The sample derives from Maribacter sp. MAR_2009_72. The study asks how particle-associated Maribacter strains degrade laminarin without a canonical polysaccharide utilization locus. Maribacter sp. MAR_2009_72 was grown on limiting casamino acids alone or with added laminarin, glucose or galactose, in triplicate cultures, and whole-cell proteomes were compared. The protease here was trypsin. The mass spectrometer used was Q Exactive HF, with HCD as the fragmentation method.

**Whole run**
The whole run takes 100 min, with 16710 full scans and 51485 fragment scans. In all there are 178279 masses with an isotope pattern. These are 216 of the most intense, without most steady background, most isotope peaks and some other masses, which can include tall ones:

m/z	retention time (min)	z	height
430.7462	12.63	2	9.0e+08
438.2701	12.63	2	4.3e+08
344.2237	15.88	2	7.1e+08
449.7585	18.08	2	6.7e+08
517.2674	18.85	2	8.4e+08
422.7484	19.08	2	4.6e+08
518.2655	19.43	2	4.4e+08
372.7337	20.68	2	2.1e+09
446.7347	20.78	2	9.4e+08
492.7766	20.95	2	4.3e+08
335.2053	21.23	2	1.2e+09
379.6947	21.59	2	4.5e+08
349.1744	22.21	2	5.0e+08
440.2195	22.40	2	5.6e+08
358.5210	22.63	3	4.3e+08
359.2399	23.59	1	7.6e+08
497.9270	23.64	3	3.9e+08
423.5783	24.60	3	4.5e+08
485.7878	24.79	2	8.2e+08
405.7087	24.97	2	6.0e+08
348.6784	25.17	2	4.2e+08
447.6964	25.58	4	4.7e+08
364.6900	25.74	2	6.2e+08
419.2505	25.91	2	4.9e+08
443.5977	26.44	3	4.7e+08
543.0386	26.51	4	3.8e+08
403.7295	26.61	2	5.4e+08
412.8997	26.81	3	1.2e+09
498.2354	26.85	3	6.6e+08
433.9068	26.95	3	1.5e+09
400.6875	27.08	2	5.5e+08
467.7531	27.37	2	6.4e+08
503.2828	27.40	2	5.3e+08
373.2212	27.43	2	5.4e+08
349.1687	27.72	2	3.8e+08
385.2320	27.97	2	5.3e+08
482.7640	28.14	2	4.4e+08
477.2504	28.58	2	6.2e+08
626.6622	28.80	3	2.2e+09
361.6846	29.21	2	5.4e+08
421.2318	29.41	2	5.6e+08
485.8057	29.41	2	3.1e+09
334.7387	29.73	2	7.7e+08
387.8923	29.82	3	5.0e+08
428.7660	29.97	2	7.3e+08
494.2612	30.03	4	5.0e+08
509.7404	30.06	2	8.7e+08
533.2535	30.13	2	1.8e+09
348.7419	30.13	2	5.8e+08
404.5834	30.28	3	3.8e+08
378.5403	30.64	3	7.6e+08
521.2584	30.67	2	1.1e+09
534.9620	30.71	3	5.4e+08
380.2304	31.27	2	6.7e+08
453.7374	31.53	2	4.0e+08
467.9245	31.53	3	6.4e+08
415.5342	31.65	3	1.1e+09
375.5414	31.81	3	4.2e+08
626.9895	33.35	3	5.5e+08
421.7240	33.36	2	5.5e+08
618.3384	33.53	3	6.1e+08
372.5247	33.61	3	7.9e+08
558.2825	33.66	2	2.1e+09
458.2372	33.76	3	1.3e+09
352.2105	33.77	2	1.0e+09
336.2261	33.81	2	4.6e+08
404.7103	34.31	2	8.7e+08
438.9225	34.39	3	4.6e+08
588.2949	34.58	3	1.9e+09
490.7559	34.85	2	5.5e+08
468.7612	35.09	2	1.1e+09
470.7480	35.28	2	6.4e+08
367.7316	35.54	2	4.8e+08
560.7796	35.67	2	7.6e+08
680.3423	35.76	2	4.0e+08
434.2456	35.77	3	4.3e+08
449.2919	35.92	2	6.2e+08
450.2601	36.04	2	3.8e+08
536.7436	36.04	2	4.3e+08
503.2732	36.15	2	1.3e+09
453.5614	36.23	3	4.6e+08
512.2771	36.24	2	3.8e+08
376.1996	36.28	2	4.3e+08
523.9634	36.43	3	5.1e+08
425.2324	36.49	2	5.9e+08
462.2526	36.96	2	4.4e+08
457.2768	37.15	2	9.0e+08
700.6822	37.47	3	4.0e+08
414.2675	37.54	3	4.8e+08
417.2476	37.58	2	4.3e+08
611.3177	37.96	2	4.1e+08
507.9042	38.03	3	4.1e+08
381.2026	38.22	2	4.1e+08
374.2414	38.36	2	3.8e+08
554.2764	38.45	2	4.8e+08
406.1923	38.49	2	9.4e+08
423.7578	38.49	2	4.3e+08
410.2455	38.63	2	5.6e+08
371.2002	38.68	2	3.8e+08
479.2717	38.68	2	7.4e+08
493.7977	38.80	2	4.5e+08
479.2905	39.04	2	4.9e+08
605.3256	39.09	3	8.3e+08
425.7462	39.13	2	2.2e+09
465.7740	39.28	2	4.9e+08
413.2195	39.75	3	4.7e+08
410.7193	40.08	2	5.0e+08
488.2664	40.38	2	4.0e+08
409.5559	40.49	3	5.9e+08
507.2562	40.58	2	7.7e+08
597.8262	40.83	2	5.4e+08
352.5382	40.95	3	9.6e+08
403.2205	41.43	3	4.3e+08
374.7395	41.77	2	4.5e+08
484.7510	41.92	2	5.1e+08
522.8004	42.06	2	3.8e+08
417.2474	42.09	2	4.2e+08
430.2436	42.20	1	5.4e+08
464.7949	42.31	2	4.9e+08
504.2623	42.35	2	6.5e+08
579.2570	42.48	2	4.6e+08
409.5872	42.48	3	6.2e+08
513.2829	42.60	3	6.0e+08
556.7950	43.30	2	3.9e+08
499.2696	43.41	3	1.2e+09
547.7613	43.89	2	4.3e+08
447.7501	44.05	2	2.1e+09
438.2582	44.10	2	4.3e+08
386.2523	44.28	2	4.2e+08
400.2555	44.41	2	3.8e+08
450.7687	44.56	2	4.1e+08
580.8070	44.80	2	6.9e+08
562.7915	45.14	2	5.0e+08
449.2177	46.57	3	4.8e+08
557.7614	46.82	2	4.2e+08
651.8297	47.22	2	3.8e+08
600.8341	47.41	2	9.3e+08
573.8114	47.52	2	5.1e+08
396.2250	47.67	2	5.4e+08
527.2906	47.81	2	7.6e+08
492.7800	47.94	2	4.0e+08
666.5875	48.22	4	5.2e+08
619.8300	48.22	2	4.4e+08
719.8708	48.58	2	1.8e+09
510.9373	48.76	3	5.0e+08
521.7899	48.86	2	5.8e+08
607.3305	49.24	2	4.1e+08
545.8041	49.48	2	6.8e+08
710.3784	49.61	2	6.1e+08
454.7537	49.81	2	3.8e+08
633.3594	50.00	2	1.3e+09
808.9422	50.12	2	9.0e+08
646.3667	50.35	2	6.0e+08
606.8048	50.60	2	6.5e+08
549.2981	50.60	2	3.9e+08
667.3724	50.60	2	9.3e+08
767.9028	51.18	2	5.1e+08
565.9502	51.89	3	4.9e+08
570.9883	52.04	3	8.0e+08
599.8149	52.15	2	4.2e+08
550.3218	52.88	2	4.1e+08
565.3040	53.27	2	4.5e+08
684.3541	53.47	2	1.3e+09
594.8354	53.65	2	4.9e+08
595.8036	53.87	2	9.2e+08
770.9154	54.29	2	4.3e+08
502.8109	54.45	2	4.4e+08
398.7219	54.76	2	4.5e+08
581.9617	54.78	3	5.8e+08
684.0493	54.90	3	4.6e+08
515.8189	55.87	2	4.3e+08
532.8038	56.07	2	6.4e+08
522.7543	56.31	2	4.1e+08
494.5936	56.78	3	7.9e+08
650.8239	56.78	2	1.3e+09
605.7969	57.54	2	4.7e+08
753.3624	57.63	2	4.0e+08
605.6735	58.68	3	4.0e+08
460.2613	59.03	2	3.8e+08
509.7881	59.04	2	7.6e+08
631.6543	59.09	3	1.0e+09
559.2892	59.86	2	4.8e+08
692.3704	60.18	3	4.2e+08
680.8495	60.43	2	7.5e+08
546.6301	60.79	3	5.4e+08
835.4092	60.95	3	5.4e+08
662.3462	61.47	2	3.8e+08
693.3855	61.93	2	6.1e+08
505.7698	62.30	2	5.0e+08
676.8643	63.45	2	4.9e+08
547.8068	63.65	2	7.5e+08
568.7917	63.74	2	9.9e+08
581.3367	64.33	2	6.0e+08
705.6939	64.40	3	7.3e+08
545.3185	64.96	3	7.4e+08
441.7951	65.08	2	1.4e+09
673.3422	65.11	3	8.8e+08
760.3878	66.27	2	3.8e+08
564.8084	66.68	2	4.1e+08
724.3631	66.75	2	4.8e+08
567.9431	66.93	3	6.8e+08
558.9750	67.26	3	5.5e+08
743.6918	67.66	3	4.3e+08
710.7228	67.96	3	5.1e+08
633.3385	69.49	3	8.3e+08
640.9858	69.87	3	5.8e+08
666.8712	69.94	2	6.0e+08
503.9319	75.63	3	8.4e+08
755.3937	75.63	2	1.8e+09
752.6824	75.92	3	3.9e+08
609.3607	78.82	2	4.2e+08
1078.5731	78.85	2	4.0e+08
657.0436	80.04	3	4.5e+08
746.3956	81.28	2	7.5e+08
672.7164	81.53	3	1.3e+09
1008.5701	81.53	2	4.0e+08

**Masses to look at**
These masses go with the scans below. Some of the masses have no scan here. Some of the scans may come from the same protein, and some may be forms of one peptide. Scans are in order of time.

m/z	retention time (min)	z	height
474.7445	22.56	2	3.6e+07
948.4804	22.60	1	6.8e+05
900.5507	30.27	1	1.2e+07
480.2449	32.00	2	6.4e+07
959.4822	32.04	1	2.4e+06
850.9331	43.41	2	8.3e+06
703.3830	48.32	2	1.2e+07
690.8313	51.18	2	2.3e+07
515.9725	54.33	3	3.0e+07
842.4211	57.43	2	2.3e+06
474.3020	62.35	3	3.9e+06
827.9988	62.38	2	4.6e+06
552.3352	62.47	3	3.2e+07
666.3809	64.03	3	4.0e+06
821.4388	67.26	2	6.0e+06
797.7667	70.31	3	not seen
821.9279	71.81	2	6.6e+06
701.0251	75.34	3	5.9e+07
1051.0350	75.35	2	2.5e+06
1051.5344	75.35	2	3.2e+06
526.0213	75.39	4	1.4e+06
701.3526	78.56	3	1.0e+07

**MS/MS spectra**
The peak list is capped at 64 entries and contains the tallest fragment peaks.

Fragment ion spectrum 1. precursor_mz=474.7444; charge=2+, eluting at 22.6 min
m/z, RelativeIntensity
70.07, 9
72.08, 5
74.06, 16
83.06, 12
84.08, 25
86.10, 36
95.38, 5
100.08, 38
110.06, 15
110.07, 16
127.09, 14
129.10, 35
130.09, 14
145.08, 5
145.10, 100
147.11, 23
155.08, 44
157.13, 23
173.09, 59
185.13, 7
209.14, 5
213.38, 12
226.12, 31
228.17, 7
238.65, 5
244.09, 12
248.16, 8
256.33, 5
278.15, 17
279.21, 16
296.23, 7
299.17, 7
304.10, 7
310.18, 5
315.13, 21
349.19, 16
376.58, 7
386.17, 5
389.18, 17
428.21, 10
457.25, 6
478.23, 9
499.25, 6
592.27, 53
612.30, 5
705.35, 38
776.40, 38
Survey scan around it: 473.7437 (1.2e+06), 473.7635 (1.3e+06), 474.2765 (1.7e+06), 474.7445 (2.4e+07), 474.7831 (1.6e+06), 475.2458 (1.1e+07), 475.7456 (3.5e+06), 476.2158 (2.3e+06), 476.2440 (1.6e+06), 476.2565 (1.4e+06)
Suggested sequence: ATAINEAMK 0.99
Fragment assignments:
74.06  immonium T
84.08  immonium K-NH3
86.10  immonium L/I
129.10  y1-H2O
130.09  y1-NH3
145.10  a2
147.11  y1
155.08  b2-H2O
157.13  internal AI-CO
173.09  b2
185.13  internal AI
226.12  b3-H2O
244.09  internal NE
278.15  y2
299.17  internal AIN
315.13  internal NEA
349.19  y3
428.21  internal AINE
478.23  y4
592.27  y5
705.35  y6
776.40  y7

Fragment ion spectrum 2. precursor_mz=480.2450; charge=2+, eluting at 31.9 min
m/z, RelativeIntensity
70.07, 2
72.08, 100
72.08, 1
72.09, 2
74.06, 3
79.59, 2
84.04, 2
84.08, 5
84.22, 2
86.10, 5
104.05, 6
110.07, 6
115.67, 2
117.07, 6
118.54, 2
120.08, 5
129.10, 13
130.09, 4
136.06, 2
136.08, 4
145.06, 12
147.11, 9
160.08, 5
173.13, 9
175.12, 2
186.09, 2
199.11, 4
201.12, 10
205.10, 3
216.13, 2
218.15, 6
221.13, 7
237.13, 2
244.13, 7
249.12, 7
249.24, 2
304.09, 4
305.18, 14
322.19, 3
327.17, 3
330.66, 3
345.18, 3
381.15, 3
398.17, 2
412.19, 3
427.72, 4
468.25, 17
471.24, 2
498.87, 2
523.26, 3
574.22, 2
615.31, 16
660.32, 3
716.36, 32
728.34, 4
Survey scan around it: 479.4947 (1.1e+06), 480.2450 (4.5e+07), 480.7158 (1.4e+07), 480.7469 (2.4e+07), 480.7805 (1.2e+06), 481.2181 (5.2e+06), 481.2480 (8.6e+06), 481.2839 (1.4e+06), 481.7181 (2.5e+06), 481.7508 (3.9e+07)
Suggested sequence: SGVTFYSAK 0.99
Fragment assignments:
72.08  immonium V
74.06  immonium T
84.08  immonium K-NH3
117.07  a2
120.08  immonium F
129.10  y1-H2O
130.09  y1-NH3
136.08  immonium Y
145.06  b2
147.11  y1
201.12  y2-NH3
216.13  a3
218.15  y2
221.13  internal TF-CO
244.13  b3
249.12  internal TF
305.18  y3
327.17  b4-H2O
345.18  b4
398.17  internal FYS
412.19  internal TFY
427.72  y8-H2O(2+)
468.25  y4
471.24  parent-H2O(2+)
615.31  y5
716.36  y6

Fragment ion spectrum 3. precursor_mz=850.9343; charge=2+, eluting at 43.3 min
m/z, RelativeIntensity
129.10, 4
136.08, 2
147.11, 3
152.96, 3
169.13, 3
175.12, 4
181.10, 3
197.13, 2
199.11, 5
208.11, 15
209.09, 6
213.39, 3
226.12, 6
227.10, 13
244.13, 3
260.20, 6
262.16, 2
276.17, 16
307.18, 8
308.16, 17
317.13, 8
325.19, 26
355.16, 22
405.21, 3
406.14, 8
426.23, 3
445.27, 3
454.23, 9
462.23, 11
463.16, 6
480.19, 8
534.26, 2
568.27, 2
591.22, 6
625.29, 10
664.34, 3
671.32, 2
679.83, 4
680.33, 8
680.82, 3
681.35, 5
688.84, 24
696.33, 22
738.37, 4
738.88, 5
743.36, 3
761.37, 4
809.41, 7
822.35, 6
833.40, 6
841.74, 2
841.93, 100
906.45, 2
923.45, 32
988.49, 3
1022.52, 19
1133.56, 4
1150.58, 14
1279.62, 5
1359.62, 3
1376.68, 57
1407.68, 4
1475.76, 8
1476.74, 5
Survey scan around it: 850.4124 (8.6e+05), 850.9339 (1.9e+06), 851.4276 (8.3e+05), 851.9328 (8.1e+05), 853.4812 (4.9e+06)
Suggested sequence: QPVPEQVNIAYGETR 0.99
Fragment assignments:
136.08  immonium Y
169.13  internal PV-CO
175.12  y1
197.13  internal PV
199.11  internal PE-CO
208.11  b2-H2O
209.09  b2-NH3
226.12  b2
227.10  internal PE
276.17  y2
307.18  b3-H2O
308.16  b3-NH3
325.19  b3
355.16  internal PEQ
405.21  y3
454.23  internal VPEQ
462.23  y4
534.26  b5-NH3
625.29  y5
679.83  y12-H2O(2+)
680.33  y12-NH3(2+)
681.35  internal PEQVNI
688.84  y12(2+)
696.33  y6
738.37  y13(2+)
738.88  y13(2+) isotope
761.37  b7-NH3
809.41  y7
841.93  parent-H2O(2+)
923.45  y8
1022.52  y9
1133.56  y10-NH3
1150.58  y10
1279.62  y11
1376.68  y12
1407.68  b13-H2O
1475.76  y13

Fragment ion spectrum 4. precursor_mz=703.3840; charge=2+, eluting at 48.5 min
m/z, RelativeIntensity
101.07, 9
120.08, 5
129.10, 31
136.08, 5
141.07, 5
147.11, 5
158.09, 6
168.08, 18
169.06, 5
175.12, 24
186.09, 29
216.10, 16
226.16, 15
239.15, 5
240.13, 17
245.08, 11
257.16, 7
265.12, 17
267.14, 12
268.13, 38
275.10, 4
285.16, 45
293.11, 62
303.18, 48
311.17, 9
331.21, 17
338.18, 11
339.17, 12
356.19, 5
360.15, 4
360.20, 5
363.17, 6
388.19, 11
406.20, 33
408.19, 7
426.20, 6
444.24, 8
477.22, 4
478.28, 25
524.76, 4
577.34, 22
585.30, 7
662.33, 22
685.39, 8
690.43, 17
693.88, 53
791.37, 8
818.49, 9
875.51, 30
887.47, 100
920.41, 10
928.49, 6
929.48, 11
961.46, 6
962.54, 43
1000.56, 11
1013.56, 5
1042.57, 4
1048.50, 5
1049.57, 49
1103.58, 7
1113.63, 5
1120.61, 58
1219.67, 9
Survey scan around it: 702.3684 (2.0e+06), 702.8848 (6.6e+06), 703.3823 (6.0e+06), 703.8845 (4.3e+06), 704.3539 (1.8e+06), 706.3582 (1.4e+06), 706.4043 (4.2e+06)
Suggested sequence: QGVASSGQIVFGVR via the M+1 peak 0.90
Fragment assignments:
101.07  a1
120.08  immonium F
158.09  a2
168.08  b2-H2O
169.06  b2-NH3
175.12  y1
186.09  b2
257.16  a3
267.14  b3-H2O
268.13  b3-NH3
285.16  b3
331.21  y3
338.18  b4-H2O
339.17  b4-NH3
356.19  b4
426.20  b5-NH3
478.28  y4
577.34  y5
690.43  y6
693.88  parent-H2O(2+)
818.49  y7
875.51  y8
962.54  y9
1049.57  y10
1103.58  y11-NH3
1120.61  y11
1219.67  y12
Likely also present: EYIIPKPFDQR (2+), giving b2 293.11, y2 303.18, b3 406.20, y5 662.33, y7 887.47, y8 1000.56

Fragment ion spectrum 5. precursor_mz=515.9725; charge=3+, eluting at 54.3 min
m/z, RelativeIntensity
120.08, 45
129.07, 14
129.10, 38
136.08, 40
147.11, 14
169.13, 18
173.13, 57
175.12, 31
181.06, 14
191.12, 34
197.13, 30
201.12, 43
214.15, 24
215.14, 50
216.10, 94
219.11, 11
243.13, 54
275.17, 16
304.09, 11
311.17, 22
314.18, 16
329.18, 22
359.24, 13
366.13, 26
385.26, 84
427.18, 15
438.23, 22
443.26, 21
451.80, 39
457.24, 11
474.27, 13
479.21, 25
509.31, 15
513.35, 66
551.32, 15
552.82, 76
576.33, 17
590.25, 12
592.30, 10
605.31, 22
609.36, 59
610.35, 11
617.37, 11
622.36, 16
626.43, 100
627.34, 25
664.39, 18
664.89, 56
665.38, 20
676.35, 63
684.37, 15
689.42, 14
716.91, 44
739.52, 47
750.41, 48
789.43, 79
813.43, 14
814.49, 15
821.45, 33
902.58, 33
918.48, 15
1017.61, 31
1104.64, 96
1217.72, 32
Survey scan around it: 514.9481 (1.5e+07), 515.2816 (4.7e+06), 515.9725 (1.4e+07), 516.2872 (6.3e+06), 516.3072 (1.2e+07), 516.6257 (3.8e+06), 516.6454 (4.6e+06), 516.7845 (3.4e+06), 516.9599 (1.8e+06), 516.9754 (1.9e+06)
Suggested sequence: ISQISDYIIKPIR 0.99
Fragment assignments:
136.08  immonium Y
173.13  a2
175.12  y1
201.12  b2
216.10  internal SQ
311.17  b3-H2O
329.18  b3
366.13  internal SDY
385.26  y3
451.80  y7(2+)
479.21  internal ISDY
509.31  y8(2+)
513.35  y4
552.82  y9(2+)
609.36  y10(2+)
626.43  y5
664.39  y11-H2O(2+)
664.89  y11-NH3(2+)
716.91  y12(2+)
739.52  y6
902.58  y7
1017.61  y8
1104.64  y9
1217.72  y10

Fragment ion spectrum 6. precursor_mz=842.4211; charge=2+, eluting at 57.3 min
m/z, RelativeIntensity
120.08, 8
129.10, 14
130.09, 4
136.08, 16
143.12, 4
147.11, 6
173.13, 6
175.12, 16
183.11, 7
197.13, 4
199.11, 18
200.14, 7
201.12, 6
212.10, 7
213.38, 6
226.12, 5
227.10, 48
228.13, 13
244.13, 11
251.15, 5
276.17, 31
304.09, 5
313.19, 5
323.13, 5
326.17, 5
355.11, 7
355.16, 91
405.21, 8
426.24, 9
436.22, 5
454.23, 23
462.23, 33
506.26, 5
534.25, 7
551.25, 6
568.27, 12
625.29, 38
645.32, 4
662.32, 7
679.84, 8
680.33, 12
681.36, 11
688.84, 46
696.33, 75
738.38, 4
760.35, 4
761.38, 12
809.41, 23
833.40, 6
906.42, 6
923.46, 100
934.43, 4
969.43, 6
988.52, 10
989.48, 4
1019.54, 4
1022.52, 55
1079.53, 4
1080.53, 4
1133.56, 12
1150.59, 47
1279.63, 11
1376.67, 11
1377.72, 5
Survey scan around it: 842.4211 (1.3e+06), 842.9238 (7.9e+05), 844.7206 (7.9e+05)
Against scan 3, this peptide measures about 17.03 Da lighter. The peaks in common include scan 3's y6, y7, y8, y9, y10, y12, y12(2+) and y13(2+).
Suggested sequence: [-17.0265]-QPVPEQVNIAYGETR 0.99
Fragment assignments:
136.08  immonium Y
175.12  y1
197.13  internal PV
199.11  internal PE-CO
200.14  internal QV-CO
227.10  internal PE
228.13  internal QV
276.17  y2
355.16  internal PEQ
405.21  b4
454.23  internal VPEQ
462.23  y4
506.26  a5
534.25  b5
568.27  internal PEQVN
625.29  y5
662.32  b6
679.84  y12-H2O(2+)
680.33  y12-NH3(2+)
681.36  internal PEQVNI
688.84  y12(2+)
696.33  y6
738.38  y13(2+)
761.38  b7
809.41  y7
923.46  y8
988.52  b9
1022.52  y9
1133.56  y10-NH3
1150.59  y10
1279.63  b12
1376.67  y12

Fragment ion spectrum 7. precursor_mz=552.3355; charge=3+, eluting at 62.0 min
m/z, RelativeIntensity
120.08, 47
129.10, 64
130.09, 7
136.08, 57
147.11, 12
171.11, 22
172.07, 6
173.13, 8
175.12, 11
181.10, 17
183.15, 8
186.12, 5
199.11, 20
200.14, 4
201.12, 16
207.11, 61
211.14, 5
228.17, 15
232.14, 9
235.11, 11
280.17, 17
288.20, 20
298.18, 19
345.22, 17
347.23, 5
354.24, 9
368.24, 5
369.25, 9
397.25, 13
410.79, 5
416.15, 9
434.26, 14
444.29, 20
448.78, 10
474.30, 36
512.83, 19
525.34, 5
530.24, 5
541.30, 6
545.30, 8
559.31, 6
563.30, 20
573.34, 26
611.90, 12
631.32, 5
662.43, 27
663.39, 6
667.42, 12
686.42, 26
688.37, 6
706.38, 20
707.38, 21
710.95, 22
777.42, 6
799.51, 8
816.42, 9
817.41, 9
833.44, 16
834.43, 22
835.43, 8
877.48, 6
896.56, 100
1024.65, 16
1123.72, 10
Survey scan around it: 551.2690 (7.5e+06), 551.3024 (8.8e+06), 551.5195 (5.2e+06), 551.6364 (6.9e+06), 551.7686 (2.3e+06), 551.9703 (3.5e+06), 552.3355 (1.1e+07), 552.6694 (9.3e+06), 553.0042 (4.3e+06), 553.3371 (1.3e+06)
Suggested sequence: AYPTVVKPILEVIGR 0.99
Fragment assignments:
136.08  immonium Y
171.11  internal IG
173.13  internal TV-CO
175.12  y1
181.10  internal PT-H2O
183.15  internal PI-CO
199.11  internal PT
201.12  internal TV
207.11  a2
211.14  internal PI
228.17  internal VK
232.14  y2
235.11  b2
280.17  internal PTV-H2O
298.18  internal PTV
345.22  y3
397.25  internal PTVV
444.29  y4
448.78  y8(2+)
474.30  y13(3+)
512.83  y9(2+)
525.34  internal PTVVK
573.34  y5
611.90  y11(2+)
662.43  y12(2+)
686.42  y6
710.95  y13(2+)
799.51  y7
896.56  y8
1024.65  y9
1123.72  y10

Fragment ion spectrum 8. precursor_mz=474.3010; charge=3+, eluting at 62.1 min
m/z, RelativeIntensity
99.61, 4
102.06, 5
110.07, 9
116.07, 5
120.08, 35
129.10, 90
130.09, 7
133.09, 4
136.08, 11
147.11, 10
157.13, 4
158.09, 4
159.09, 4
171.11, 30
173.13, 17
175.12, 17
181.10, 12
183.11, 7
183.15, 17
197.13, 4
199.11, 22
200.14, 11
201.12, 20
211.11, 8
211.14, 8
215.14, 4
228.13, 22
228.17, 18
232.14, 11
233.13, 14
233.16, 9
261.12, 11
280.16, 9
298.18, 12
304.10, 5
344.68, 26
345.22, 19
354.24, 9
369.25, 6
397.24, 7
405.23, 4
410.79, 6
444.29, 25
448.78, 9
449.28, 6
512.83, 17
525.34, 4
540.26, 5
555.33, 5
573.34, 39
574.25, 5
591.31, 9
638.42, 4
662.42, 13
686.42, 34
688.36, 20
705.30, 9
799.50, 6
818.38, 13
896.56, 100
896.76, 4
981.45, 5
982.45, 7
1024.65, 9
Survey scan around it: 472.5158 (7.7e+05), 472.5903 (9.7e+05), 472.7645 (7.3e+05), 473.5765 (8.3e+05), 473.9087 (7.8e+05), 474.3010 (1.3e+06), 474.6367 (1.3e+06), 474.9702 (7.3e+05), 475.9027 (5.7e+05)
Relative to scan 7, the neutral mass is about 234.10 Da lighter. The peaks in common include that scan's y5, y6, y7, y8, y8(2+), y9, y9(2+) and y12(2+).
Suggested sequence: PTVVKPILEVIGR 0.99
Fragment assignments:
102.06  immonium E
158.09  y1-NH3
171.11  a2
173.13  internal TV-CO
175.12  y1
181.10  b2-H2O
183.11  internal TV-H2O
183.15  internal PI-CO
199.11  b2
201.12  internal TV
211.14  internal PI
228.17  internal VK
232.14  y2
280.16  b3-H2O
298.18  b3
345.22  y3
369.25  a4
397.24  b4
444.29  y4
448.78  y8(2+)
512.83  y9(2+)
525.34  b5
555.33  y5-H2O
573.34  y5
662.42  y12(2+)
686.42  y6
799.50  y7
896.56  y8
1024.65  y9

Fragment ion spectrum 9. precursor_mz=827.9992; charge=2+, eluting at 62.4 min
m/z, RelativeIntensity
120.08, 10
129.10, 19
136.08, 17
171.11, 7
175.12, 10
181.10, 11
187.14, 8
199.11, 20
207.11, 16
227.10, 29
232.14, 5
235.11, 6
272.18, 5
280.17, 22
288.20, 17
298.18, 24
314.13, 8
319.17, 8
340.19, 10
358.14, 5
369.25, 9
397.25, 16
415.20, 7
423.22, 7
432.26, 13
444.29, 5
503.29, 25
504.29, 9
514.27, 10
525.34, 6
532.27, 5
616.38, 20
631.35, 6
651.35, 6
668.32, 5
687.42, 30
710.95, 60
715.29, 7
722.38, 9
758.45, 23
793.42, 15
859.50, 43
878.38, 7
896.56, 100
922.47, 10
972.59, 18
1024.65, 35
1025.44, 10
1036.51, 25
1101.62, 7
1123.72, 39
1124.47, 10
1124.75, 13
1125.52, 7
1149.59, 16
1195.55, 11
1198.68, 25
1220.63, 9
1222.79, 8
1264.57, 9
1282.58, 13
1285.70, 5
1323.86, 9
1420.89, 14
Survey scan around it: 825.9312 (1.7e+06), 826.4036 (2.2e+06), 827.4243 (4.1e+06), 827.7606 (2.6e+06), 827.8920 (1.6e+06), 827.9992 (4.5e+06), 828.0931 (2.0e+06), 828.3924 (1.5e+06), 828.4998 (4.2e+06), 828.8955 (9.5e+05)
The same neutral mass as scan 7, in a different charge state and at about the same time. The peaks in common include scan 7's b2, y1, y2, y4, y8, y9, y10 and y13(2+).
Suggested sequence: AYPTVVKPILEVIGR 0.99
Fragment assignments:
136.08  immonium Y
175.12  y1
207.11  a2
232.14  y2
235.11  b2
280.17  internal PTV-H2O
298.18  internal PTV
397.25  internal PTVV
415.20  b4-H2O
444.29  y4
514.27  b5-H2O
525.34  internal PTVVK
532.27  b5
631.35  b6
710.95  y13(2+)
896.56  y8
1024.65  y9
1123.72  y10
1222.79  y11
1420.89  y13
Likely also present: ADGNPNTHAFVASPEITAAIAISGR (3+), giving y3 319.17, b4 358.14, y4 432.26, y5 503.29, y6 616.38, y7 687.42, y8 758.45, y9 859.50, b9 878.38, y10 972.59, y11 1101.62, b12 1195.55, y12 1198.68, b13 1282.58, y13 1285.70

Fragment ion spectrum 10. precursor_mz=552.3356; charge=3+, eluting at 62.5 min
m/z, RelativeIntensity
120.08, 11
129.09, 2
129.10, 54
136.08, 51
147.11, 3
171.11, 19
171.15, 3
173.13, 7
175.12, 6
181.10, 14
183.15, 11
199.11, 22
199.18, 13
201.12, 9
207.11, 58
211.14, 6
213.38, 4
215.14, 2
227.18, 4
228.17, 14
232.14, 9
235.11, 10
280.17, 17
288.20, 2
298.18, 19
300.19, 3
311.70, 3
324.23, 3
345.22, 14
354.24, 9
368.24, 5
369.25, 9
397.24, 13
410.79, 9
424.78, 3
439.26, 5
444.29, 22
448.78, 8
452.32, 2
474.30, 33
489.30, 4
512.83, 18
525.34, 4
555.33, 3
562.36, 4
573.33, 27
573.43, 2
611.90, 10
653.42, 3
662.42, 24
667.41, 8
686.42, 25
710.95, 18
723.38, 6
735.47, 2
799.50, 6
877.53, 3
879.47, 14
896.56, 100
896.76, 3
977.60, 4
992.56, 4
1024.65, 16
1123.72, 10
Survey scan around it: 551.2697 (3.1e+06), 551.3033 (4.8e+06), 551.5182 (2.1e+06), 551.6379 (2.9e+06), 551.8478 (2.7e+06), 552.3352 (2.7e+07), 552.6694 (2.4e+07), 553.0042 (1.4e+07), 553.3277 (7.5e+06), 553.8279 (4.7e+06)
Same precursor as scan 7. The peaks in common include scan 7's y8(2+), y9, y9(2+), y10, y11(2+), y12(2+), y13(2+) and y13(3+).
Suggested sequence: AYPTVVKPILEVIGR 0.99
Fragment assignments:
136.08  immonium Y
171.11  internal IG
173.13  internal TV-CO
175.12  y1
181.10  internal PT-H2O
183.15  internal PI-CO
199.11  internal PT
199.18  internal IL-CO
201.12  internal TV
207.11  a2
211.14  internal PI
227.18  internal IL
228.17  internal VK
232.14  y2
235.11  b2
280.17  internal PTV-H2O
298.18  internal PTV
300.19  internal TVV
324.23  internal PIL
345.22  y3
397.24  internal PTVV
444.29  y4
448.78  y8(2+)
452.32  internal KPIL
474.30  y13(3+)
512.83  y9(2+)
525.34  internal PTVVK
555.33  y5-H2O
562.36  y10(2+)
573.33  y5
611.90  y11(2+)
653.42  y12-H2O(2+)
662.42  y12(2+)
686.42  y6
710.95  y13(2+)
799.50  y7
896.56  y8
1024.65  y9
1123.72  y10

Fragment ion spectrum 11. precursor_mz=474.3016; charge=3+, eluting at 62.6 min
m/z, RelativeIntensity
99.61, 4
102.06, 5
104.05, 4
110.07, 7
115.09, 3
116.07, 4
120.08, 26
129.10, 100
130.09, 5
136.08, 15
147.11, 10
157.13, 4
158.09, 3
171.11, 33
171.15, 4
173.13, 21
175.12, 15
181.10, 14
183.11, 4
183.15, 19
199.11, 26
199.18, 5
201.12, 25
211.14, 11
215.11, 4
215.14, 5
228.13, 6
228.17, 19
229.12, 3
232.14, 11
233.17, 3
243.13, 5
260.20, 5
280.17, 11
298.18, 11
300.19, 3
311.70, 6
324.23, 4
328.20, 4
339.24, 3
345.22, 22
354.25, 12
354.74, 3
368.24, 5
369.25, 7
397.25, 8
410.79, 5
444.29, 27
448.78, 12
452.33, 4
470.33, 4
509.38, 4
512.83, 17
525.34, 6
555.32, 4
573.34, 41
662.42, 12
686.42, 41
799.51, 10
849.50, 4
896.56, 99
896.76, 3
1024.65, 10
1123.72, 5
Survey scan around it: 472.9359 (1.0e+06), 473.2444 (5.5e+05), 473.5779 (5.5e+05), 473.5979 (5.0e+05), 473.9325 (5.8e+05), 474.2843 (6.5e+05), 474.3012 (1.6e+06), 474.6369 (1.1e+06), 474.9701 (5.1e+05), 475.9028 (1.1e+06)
Same precursor as scan 8. Shared peaks include that scan's y5, y6, y7, y8, y8(2+), y9, y9(2+) and y12(2+).
Suggested sequence: PTVVKPILEVIGR 0.99
Fragment assignments:
102.06  immonium E
158.09  y1-NH3
171.11  a2
173.13  internal TV-CO
175.12  y1
181.10  b2-H2O
183.11  internal TV-H2O
183.15  internal PI-CO
199.11  b2
201.12  internal TV
211.14  internal PI
215.11  y2-NH3
215.14  internal LE-CO
228.17  internal VK
229.12  internal EV
232.14  y2
243.13  internal LE
280.17  b3-H2O
298.18  b3
300.19  internal TVV
311.70  b6(2+)
324.23  internal PIL
328.20  y3-NH3
339.24  internal KPI
345.22  y3
368.24  b7(2+)
369.25  a4
397.25  b4
444.29  y4
448.78  y8(2+)
452.33  internal KPIL
512.83  y9(2+)
525.34  b5
555.32  y5-H2O
573.34  y5
662.42  y12(2+)
686.42  y6
799.51  y7
896.56  y8
1024.65  y9
1123.72  y10

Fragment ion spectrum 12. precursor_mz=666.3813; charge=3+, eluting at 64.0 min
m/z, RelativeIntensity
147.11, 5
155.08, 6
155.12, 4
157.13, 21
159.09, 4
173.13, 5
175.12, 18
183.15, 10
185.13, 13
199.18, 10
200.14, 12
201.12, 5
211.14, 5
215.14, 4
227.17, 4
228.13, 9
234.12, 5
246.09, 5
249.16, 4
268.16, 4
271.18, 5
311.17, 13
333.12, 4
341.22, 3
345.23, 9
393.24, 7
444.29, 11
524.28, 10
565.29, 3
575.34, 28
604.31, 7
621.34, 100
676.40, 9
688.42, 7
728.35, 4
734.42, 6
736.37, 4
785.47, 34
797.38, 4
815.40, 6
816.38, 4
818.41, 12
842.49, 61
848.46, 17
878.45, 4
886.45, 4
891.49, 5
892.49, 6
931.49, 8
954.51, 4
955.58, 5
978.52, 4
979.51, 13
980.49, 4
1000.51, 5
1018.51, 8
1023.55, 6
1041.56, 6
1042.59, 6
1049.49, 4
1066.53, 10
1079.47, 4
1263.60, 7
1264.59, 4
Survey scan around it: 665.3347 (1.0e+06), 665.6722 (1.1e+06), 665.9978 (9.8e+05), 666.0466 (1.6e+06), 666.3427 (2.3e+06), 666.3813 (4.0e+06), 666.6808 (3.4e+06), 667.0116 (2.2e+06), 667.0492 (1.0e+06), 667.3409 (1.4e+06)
Suggested sequence: LLKELNGADSIGPIMVGLR via the M+1 peak 0.99
Fragment assignments:
175.12  y1
199.18  a2
227.17  b2
268.16  internal IGP
271.18  y2-NH3
345.23  y3
393.24  y7(2+)
444.29  y4
575.34  y5
688.42  y6
785.47  y7
842.49  y8
955.58  y9
1023.55  b10-H2O
1041.56  b10

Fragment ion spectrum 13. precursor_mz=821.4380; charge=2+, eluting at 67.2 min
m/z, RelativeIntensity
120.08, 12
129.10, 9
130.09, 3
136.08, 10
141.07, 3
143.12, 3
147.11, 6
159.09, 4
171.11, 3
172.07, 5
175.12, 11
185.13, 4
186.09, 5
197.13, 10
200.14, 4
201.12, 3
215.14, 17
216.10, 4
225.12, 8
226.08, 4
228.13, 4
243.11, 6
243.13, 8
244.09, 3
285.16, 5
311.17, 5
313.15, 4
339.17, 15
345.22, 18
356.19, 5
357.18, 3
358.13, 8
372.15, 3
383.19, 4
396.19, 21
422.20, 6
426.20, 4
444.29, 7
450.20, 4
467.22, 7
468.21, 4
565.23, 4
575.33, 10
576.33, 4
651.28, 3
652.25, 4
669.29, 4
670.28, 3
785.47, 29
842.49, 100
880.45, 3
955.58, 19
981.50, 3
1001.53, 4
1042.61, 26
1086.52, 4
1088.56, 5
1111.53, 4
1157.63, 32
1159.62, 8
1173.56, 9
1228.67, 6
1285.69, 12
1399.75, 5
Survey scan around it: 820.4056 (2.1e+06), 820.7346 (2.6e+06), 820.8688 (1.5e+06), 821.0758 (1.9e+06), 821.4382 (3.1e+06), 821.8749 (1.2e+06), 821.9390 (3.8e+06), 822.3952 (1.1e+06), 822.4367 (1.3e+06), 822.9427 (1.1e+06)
Suggested sequence: ELNGADSIGPIMVGLR 0.99
Fragment assignments:
143.12  internal IG-CO
171.11  internal IG
172.07  internal NG
175.12  y1
200.14  internal LN-CO
201.12  internal SI
215.14  a2
225.12  b2-H2O
228.13  internal LN
243.11  internal NGA
243.13  b2
244.09  internal GAD
285.16  internal LNG
339.17  b3-H2O
345.22  y3
356.19  internal LNGA
357.18  b3
358.13  internal NGAD
396.19  b4-H2O
444.29  y4
467.22  b5-H2O
468.21  b5-NH3
575.33  y5
669.29  b7-H2O
785.47  y7
842.49  y8
955.58  y9
1042.61  y10
1157.63  y11
1228.67  y12
1285.69  y13
1399.75  y14

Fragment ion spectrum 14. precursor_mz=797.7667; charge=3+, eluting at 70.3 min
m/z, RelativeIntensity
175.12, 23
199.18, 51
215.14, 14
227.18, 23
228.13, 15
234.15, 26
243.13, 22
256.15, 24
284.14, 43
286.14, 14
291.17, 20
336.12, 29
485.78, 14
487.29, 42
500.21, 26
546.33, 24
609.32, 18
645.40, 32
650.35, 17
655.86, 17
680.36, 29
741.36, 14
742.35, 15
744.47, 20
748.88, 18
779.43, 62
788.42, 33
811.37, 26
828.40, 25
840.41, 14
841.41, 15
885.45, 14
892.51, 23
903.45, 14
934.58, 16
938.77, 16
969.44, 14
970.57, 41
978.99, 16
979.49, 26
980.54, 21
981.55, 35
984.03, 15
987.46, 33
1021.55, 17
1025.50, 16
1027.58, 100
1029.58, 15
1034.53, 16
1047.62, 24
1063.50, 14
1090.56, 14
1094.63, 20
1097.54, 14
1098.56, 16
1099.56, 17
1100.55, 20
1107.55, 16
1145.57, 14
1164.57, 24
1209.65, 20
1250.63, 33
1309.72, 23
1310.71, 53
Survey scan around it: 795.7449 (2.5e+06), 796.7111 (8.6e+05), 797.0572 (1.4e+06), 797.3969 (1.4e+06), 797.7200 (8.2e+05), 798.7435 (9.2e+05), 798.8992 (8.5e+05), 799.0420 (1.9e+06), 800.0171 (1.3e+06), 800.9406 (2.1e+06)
Suggested sequence: MHLNIAVLEGDGIGPEVVAQSIK via the M+1 peak 0.98
Fragment assignments:
228.13  internal GIG
286.14  internal DGI
485.78  y9(2+)
546.33  y5
609.32  b5
645.40  y6
680.36  b6
744.47  y7
779.43  b7
892.51  b8
970.57  y9
1021.55  b9
1027.58  y10
1250.63  b12

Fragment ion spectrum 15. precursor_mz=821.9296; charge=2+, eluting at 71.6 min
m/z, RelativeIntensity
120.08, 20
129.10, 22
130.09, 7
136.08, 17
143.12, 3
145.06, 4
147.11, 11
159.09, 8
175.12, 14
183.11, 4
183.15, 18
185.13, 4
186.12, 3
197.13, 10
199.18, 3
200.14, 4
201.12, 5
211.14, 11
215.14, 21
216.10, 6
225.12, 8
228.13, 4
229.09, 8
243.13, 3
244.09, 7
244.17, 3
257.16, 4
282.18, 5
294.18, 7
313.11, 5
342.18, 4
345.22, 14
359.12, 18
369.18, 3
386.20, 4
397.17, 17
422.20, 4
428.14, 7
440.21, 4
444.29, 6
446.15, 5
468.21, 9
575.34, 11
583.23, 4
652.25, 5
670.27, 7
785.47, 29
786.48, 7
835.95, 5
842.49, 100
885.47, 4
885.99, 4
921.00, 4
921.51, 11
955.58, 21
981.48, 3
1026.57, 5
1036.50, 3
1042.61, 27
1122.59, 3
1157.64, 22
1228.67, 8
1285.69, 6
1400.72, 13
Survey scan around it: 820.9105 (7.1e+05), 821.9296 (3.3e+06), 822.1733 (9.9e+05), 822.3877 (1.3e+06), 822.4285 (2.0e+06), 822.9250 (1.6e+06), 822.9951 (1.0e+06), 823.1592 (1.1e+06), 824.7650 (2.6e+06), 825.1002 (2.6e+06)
Against scan 13, the neutral mass is about 0.98 Da heavier. Shared peaks include that scan's y5, y7, y8, y9, y10, y11, y12 and y13. Shifted by that mass: scan 13's y14 to 1400.72.
Suggested sequence: ELN[+0.9840]GADSIGPIMVGLR 0.99
Fragment assignments:
175.12  y1
183.11  internal SI-H2O
183.15  internal PI-CO
201.12  internal SI
211.14  internal PI
215.14  a2
225.12  b2-H2O
243.13  b2
244.09  internal N[+0.9840]GA
345.22  y3
359.12  internal N[+0.9840]GAD
397.17  b4-H2O
444.29  y4
468.21  b5-H2O
575.34  y5
583.23  b6-H2O
670.27  b7-H2O
785.47  y7
842.49  y8
955.58  y9
1042.61  y10
1157.64  y11
1228.67  y12
1285.69  y13
1400.72  y14

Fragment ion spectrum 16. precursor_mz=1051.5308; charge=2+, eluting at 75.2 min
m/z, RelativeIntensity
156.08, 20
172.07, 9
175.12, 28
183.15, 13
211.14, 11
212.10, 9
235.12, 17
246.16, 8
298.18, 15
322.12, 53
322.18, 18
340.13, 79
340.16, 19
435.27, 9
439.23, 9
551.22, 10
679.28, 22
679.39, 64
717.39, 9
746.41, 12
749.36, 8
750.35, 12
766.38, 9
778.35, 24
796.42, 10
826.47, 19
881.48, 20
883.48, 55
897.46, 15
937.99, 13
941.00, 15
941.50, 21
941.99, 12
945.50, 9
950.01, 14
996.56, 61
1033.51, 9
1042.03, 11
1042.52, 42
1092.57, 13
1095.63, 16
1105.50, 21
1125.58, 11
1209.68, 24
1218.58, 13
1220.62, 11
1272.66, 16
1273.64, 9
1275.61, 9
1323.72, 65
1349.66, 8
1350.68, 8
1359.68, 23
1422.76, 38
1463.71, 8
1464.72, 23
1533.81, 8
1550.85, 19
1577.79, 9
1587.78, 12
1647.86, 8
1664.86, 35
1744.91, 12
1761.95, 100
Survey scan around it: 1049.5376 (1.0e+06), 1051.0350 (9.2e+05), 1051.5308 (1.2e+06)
Suggested sequence: SDHPNQVNNVLGFPFIFR via the M+1 peak 0.99
Fragment assignments:
175.12  y1
212.10  internal PN
235.12  internal HP
322.12  b3-H2O
322.18  y2
340.13  b3
340.16  internal PNQ
435.27  y3
439.23  internal PNQV
551.22  b5
679.28  b6
679.39  y5
750.35  a7
778.35  b7
826.47  y6
881.48  y15(2+)
883.48  y7
941.50  y16-NH3(2+)
950.01  y16(2+)
996.56  y8
1042.03  parent-H2O(2+)
1042.52  parent-NH3(2+)
1095.63  y9
1105.50  b10
1209.68  y10
1218.58  b11
1275.61  b12
1323.72  y11
1533.81  y13-NH3
1550.85  y13
1647.86  y14-NH3
1744.91  y15-NH3
1761.95  y15

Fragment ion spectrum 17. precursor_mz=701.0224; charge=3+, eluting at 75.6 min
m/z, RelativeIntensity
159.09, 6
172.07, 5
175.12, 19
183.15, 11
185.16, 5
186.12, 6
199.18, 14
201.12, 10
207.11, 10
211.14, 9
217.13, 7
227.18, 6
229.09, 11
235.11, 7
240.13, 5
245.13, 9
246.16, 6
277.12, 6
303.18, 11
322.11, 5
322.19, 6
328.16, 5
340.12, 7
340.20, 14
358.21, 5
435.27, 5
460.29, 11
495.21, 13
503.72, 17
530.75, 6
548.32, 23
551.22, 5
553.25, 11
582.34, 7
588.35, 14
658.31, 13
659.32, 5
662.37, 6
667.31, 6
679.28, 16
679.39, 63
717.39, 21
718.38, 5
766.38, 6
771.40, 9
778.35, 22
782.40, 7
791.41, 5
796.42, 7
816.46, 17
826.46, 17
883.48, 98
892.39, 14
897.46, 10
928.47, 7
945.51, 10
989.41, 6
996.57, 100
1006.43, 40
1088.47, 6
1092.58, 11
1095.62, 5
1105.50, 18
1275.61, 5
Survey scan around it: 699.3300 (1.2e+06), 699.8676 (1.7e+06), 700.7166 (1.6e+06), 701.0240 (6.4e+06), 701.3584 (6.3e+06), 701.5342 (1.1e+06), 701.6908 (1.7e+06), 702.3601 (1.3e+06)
Suggested sequence: SDHPNQVNNVLGFPFIFR 0.99
Fragment assignments:
175.12  y1
217.13  internal FP-CO
229.09  internal NN
245.13  internal FP
322.11  b3-H2O
322.19  y2
328.16  internal VNN
340.20  y5(2+)
358.21  internal PFI
435.27  y3
495.21  b9-NH3(2+)
503.72  b9(2+)
548.32  y9(2+)
551.22  b5
553.25  b10(2+)
582.34  y4
662.37  y11(2+)
667.31  internal PNQVNN
679.28  b6
679.39  y5
778.35  b7
826.46  y6
883.48  y7
892.39  b8
989.41  b9-NH3
996.57  y8
1006.43  b9
1088.47  b10-NH3
1095.62  y9
1105.50  b10
1275.61  b12

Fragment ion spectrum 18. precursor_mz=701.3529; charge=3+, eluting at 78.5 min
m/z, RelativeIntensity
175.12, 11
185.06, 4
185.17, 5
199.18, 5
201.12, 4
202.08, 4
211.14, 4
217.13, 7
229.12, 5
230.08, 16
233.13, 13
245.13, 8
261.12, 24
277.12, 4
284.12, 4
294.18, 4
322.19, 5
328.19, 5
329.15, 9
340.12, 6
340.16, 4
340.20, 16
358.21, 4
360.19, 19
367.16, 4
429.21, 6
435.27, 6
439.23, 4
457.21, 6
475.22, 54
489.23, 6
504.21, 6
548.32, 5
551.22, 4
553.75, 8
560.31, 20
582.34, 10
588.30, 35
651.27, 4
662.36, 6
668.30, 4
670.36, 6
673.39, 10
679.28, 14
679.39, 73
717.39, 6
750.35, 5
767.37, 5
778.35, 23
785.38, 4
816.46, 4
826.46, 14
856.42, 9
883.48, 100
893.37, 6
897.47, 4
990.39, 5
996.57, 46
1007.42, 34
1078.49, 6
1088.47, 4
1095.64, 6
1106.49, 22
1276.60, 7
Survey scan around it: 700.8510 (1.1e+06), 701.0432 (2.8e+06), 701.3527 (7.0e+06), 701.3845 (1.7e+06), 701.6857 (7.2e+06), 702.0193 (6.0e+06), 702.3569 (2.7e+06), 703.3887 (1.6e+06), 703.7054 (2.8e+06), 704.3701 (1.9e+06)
Compared with scan 17, this peptide measures about 0.99 Da heavier. Recurring here: that scan's y4, y5, y5(2+), y6, y7, y8, y9 and y9(2+). Moved by the same mass, divided by the ion's charge: scan 17's b8 to 893.37, b9 to 1007.42, b9(2+) to 504.21, b10 to 1106.49, b10(2+) to 553.75.
Suggested sequence: SDHPNQVN[+0.9840]NVLGFPFIFR 0.90; SDHPNQVNN[+0.9840]VLGFPFIFR 0.05
These differ only in where the modification sits.
Fragment assignments for the first candidate:
175.12  y1
185.06  b2-H2O
202.08  internal N[+0.9840]N-CO
217.13  internal FP-CO
230.08  internal N[+0.9840]N
245.13  internal FP
322.19  y2
329.15  internal VN[+0.9840]N
340.16  internal PNQ
340.20  y5(2+)
358.21  internal PFI
435.27  y3
439.23  internal PNQV
457.21  internal NQVN[+0.9840]
504.21  b9(2+)
548.32  y9(2+)
551.22  b5
553.75  b10(2+)
582.34  y4
662.36  y5-NH3
668.30  internal PNQVN[+0.9840]N
679.28  b6
679.39  y5
750.35  a7
778.35  b7
826.46  y6
883.48  y7
893.37  b8
990.39  b9-NH3
996.57  y8
1007.42  b9
1078.49  a10
1088.47  b10-H2O
1095.64  y9
1106.49  b10
1276.60  b12

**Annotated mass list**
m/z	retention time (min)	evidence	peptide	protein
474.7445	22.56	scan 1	ATAINEAMK	Malate dehydrogenase (Oxaloacetate-decarboxylating)(NADP+) (A0ABY0US76)
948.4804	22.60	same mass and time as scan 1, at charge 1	ATAINEAMK	Malate dehydrogenase (Oxaloacetate-decarboxylating)(NADP+) (A0ABY0US76)
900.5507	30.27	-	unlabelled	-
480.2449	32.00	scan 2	SGVTFYSAK	Malate dehydrogenase (Oxaloacetate-decarboxylating)(NADP+) (A0ABY0US76)
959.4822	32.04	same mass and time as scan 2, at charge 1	SGVTFYSAK	Malate dehydrogenase (Oxaloacetate-decarboxylating)(NADP+) (A0ABY0US76)
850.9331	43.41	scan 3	QPVPEQVNIAYGETR	Malate dehydrogenase (Oxaloacetate-decarboxylating)(NADP+) (A0ABY0US76)
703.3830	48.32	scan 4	QGVASSGQIVFGVR via the M+1 peak	-
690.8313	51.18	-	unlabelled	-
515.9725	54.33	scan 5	ISQISDYIIKPIR	-
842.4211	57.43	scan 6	[-17.0265]-QPVPEQVNIAYGETR	Malate dehydrogenase (Oxaloacetate-decarboxylating)(NADP+) (A0ABY0US76)
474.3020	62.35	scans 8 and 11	PTVVKPILEVIGR	Malate dehydrogenase (Oxaloacetate-decarboxylating)(NADP+) (A0ABY0US76)
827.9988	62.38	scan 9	AYPTVVKPILEVIGR	Malate dehydrogenase (Oxaloacetate-decarboxylating)(NADP+) (A0ABY0US76)
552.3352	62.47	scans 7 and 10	AYPTVVKPILEVIGR	Malate dehydrogenase (Oxaloacetate-decarboxylating)(NADP+) (A0ABY0US76)
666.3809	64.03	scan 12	LLKELNGADSIGPIMVGLR via the M+1 peak	Malate dehydrogenase (Oxaloacetate-decarboxylating)(NADP+) (A0ABY0US76)
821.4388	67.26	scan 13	ELNGADSIGPIMVGLR	Malate dehydrogenase (Oxaloacetate-decarboxylating)(NADP+) (A0ABY0US76)
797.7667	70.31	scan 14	MHLNIAVLEGDGIGPEVVAQSIK via the M+1 peak	-
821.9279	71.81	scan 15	ELN[+0.9840]GADSIGPIMVGLR	Malate dehydrogenase (Oxaloacetate-decarboxylating)(NADP+) (A0ABY0US76)
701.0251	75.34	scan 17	SDHPNQVNNVLGFPFIFR	Malate dehydrogenase (Oxaloacetate-decarboxylating)(NADP+) (A0ABY0US76)
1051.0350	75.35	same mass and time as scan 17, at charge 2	SDHPNQVNNVLGFPFIFR	Malate dehydrogenase (Oxaloacetate-decarboxylating)(NADP+) (A0ABY0US76)
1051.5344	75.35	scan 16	SDHPNQVNNVLGFPFIFR via the M+1 peak	Malate dehydrogenase (Oxaloacetate-decarboxylating)(NADP+) (A0ABY0US76)
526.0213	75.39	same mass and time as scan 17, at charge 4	SDHPNQVNNVLGFPFIFR	Malate dehydrogenase (Oxaloacetate-decarboxylating)(NADP+) (A0ABY0US76)
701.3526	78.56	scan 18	SDHPNQVN[+0.9840]NVLGFPFIFR (site uncertain)	Malate dehydrogenase (Oxaloacetate-decarboxylating)(NADP+) (A0ABY0US76)

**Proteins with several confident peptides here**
- Scans 1, 2, 3, 6, 7, 8, 9, 10, 11, 12, 13, 15, 16, 17 and 18: 8 peptides of Malate dehydrogenase (Oxaloacetate-decarboxylating)(NADP+) (SAMN05192545_2790, A0ABY0US76, Maribacter dokdonensis). These scans cover residues 311-328, 335-343, 356-370, 519-527, 556-570 and 707-725 of its 764 residues.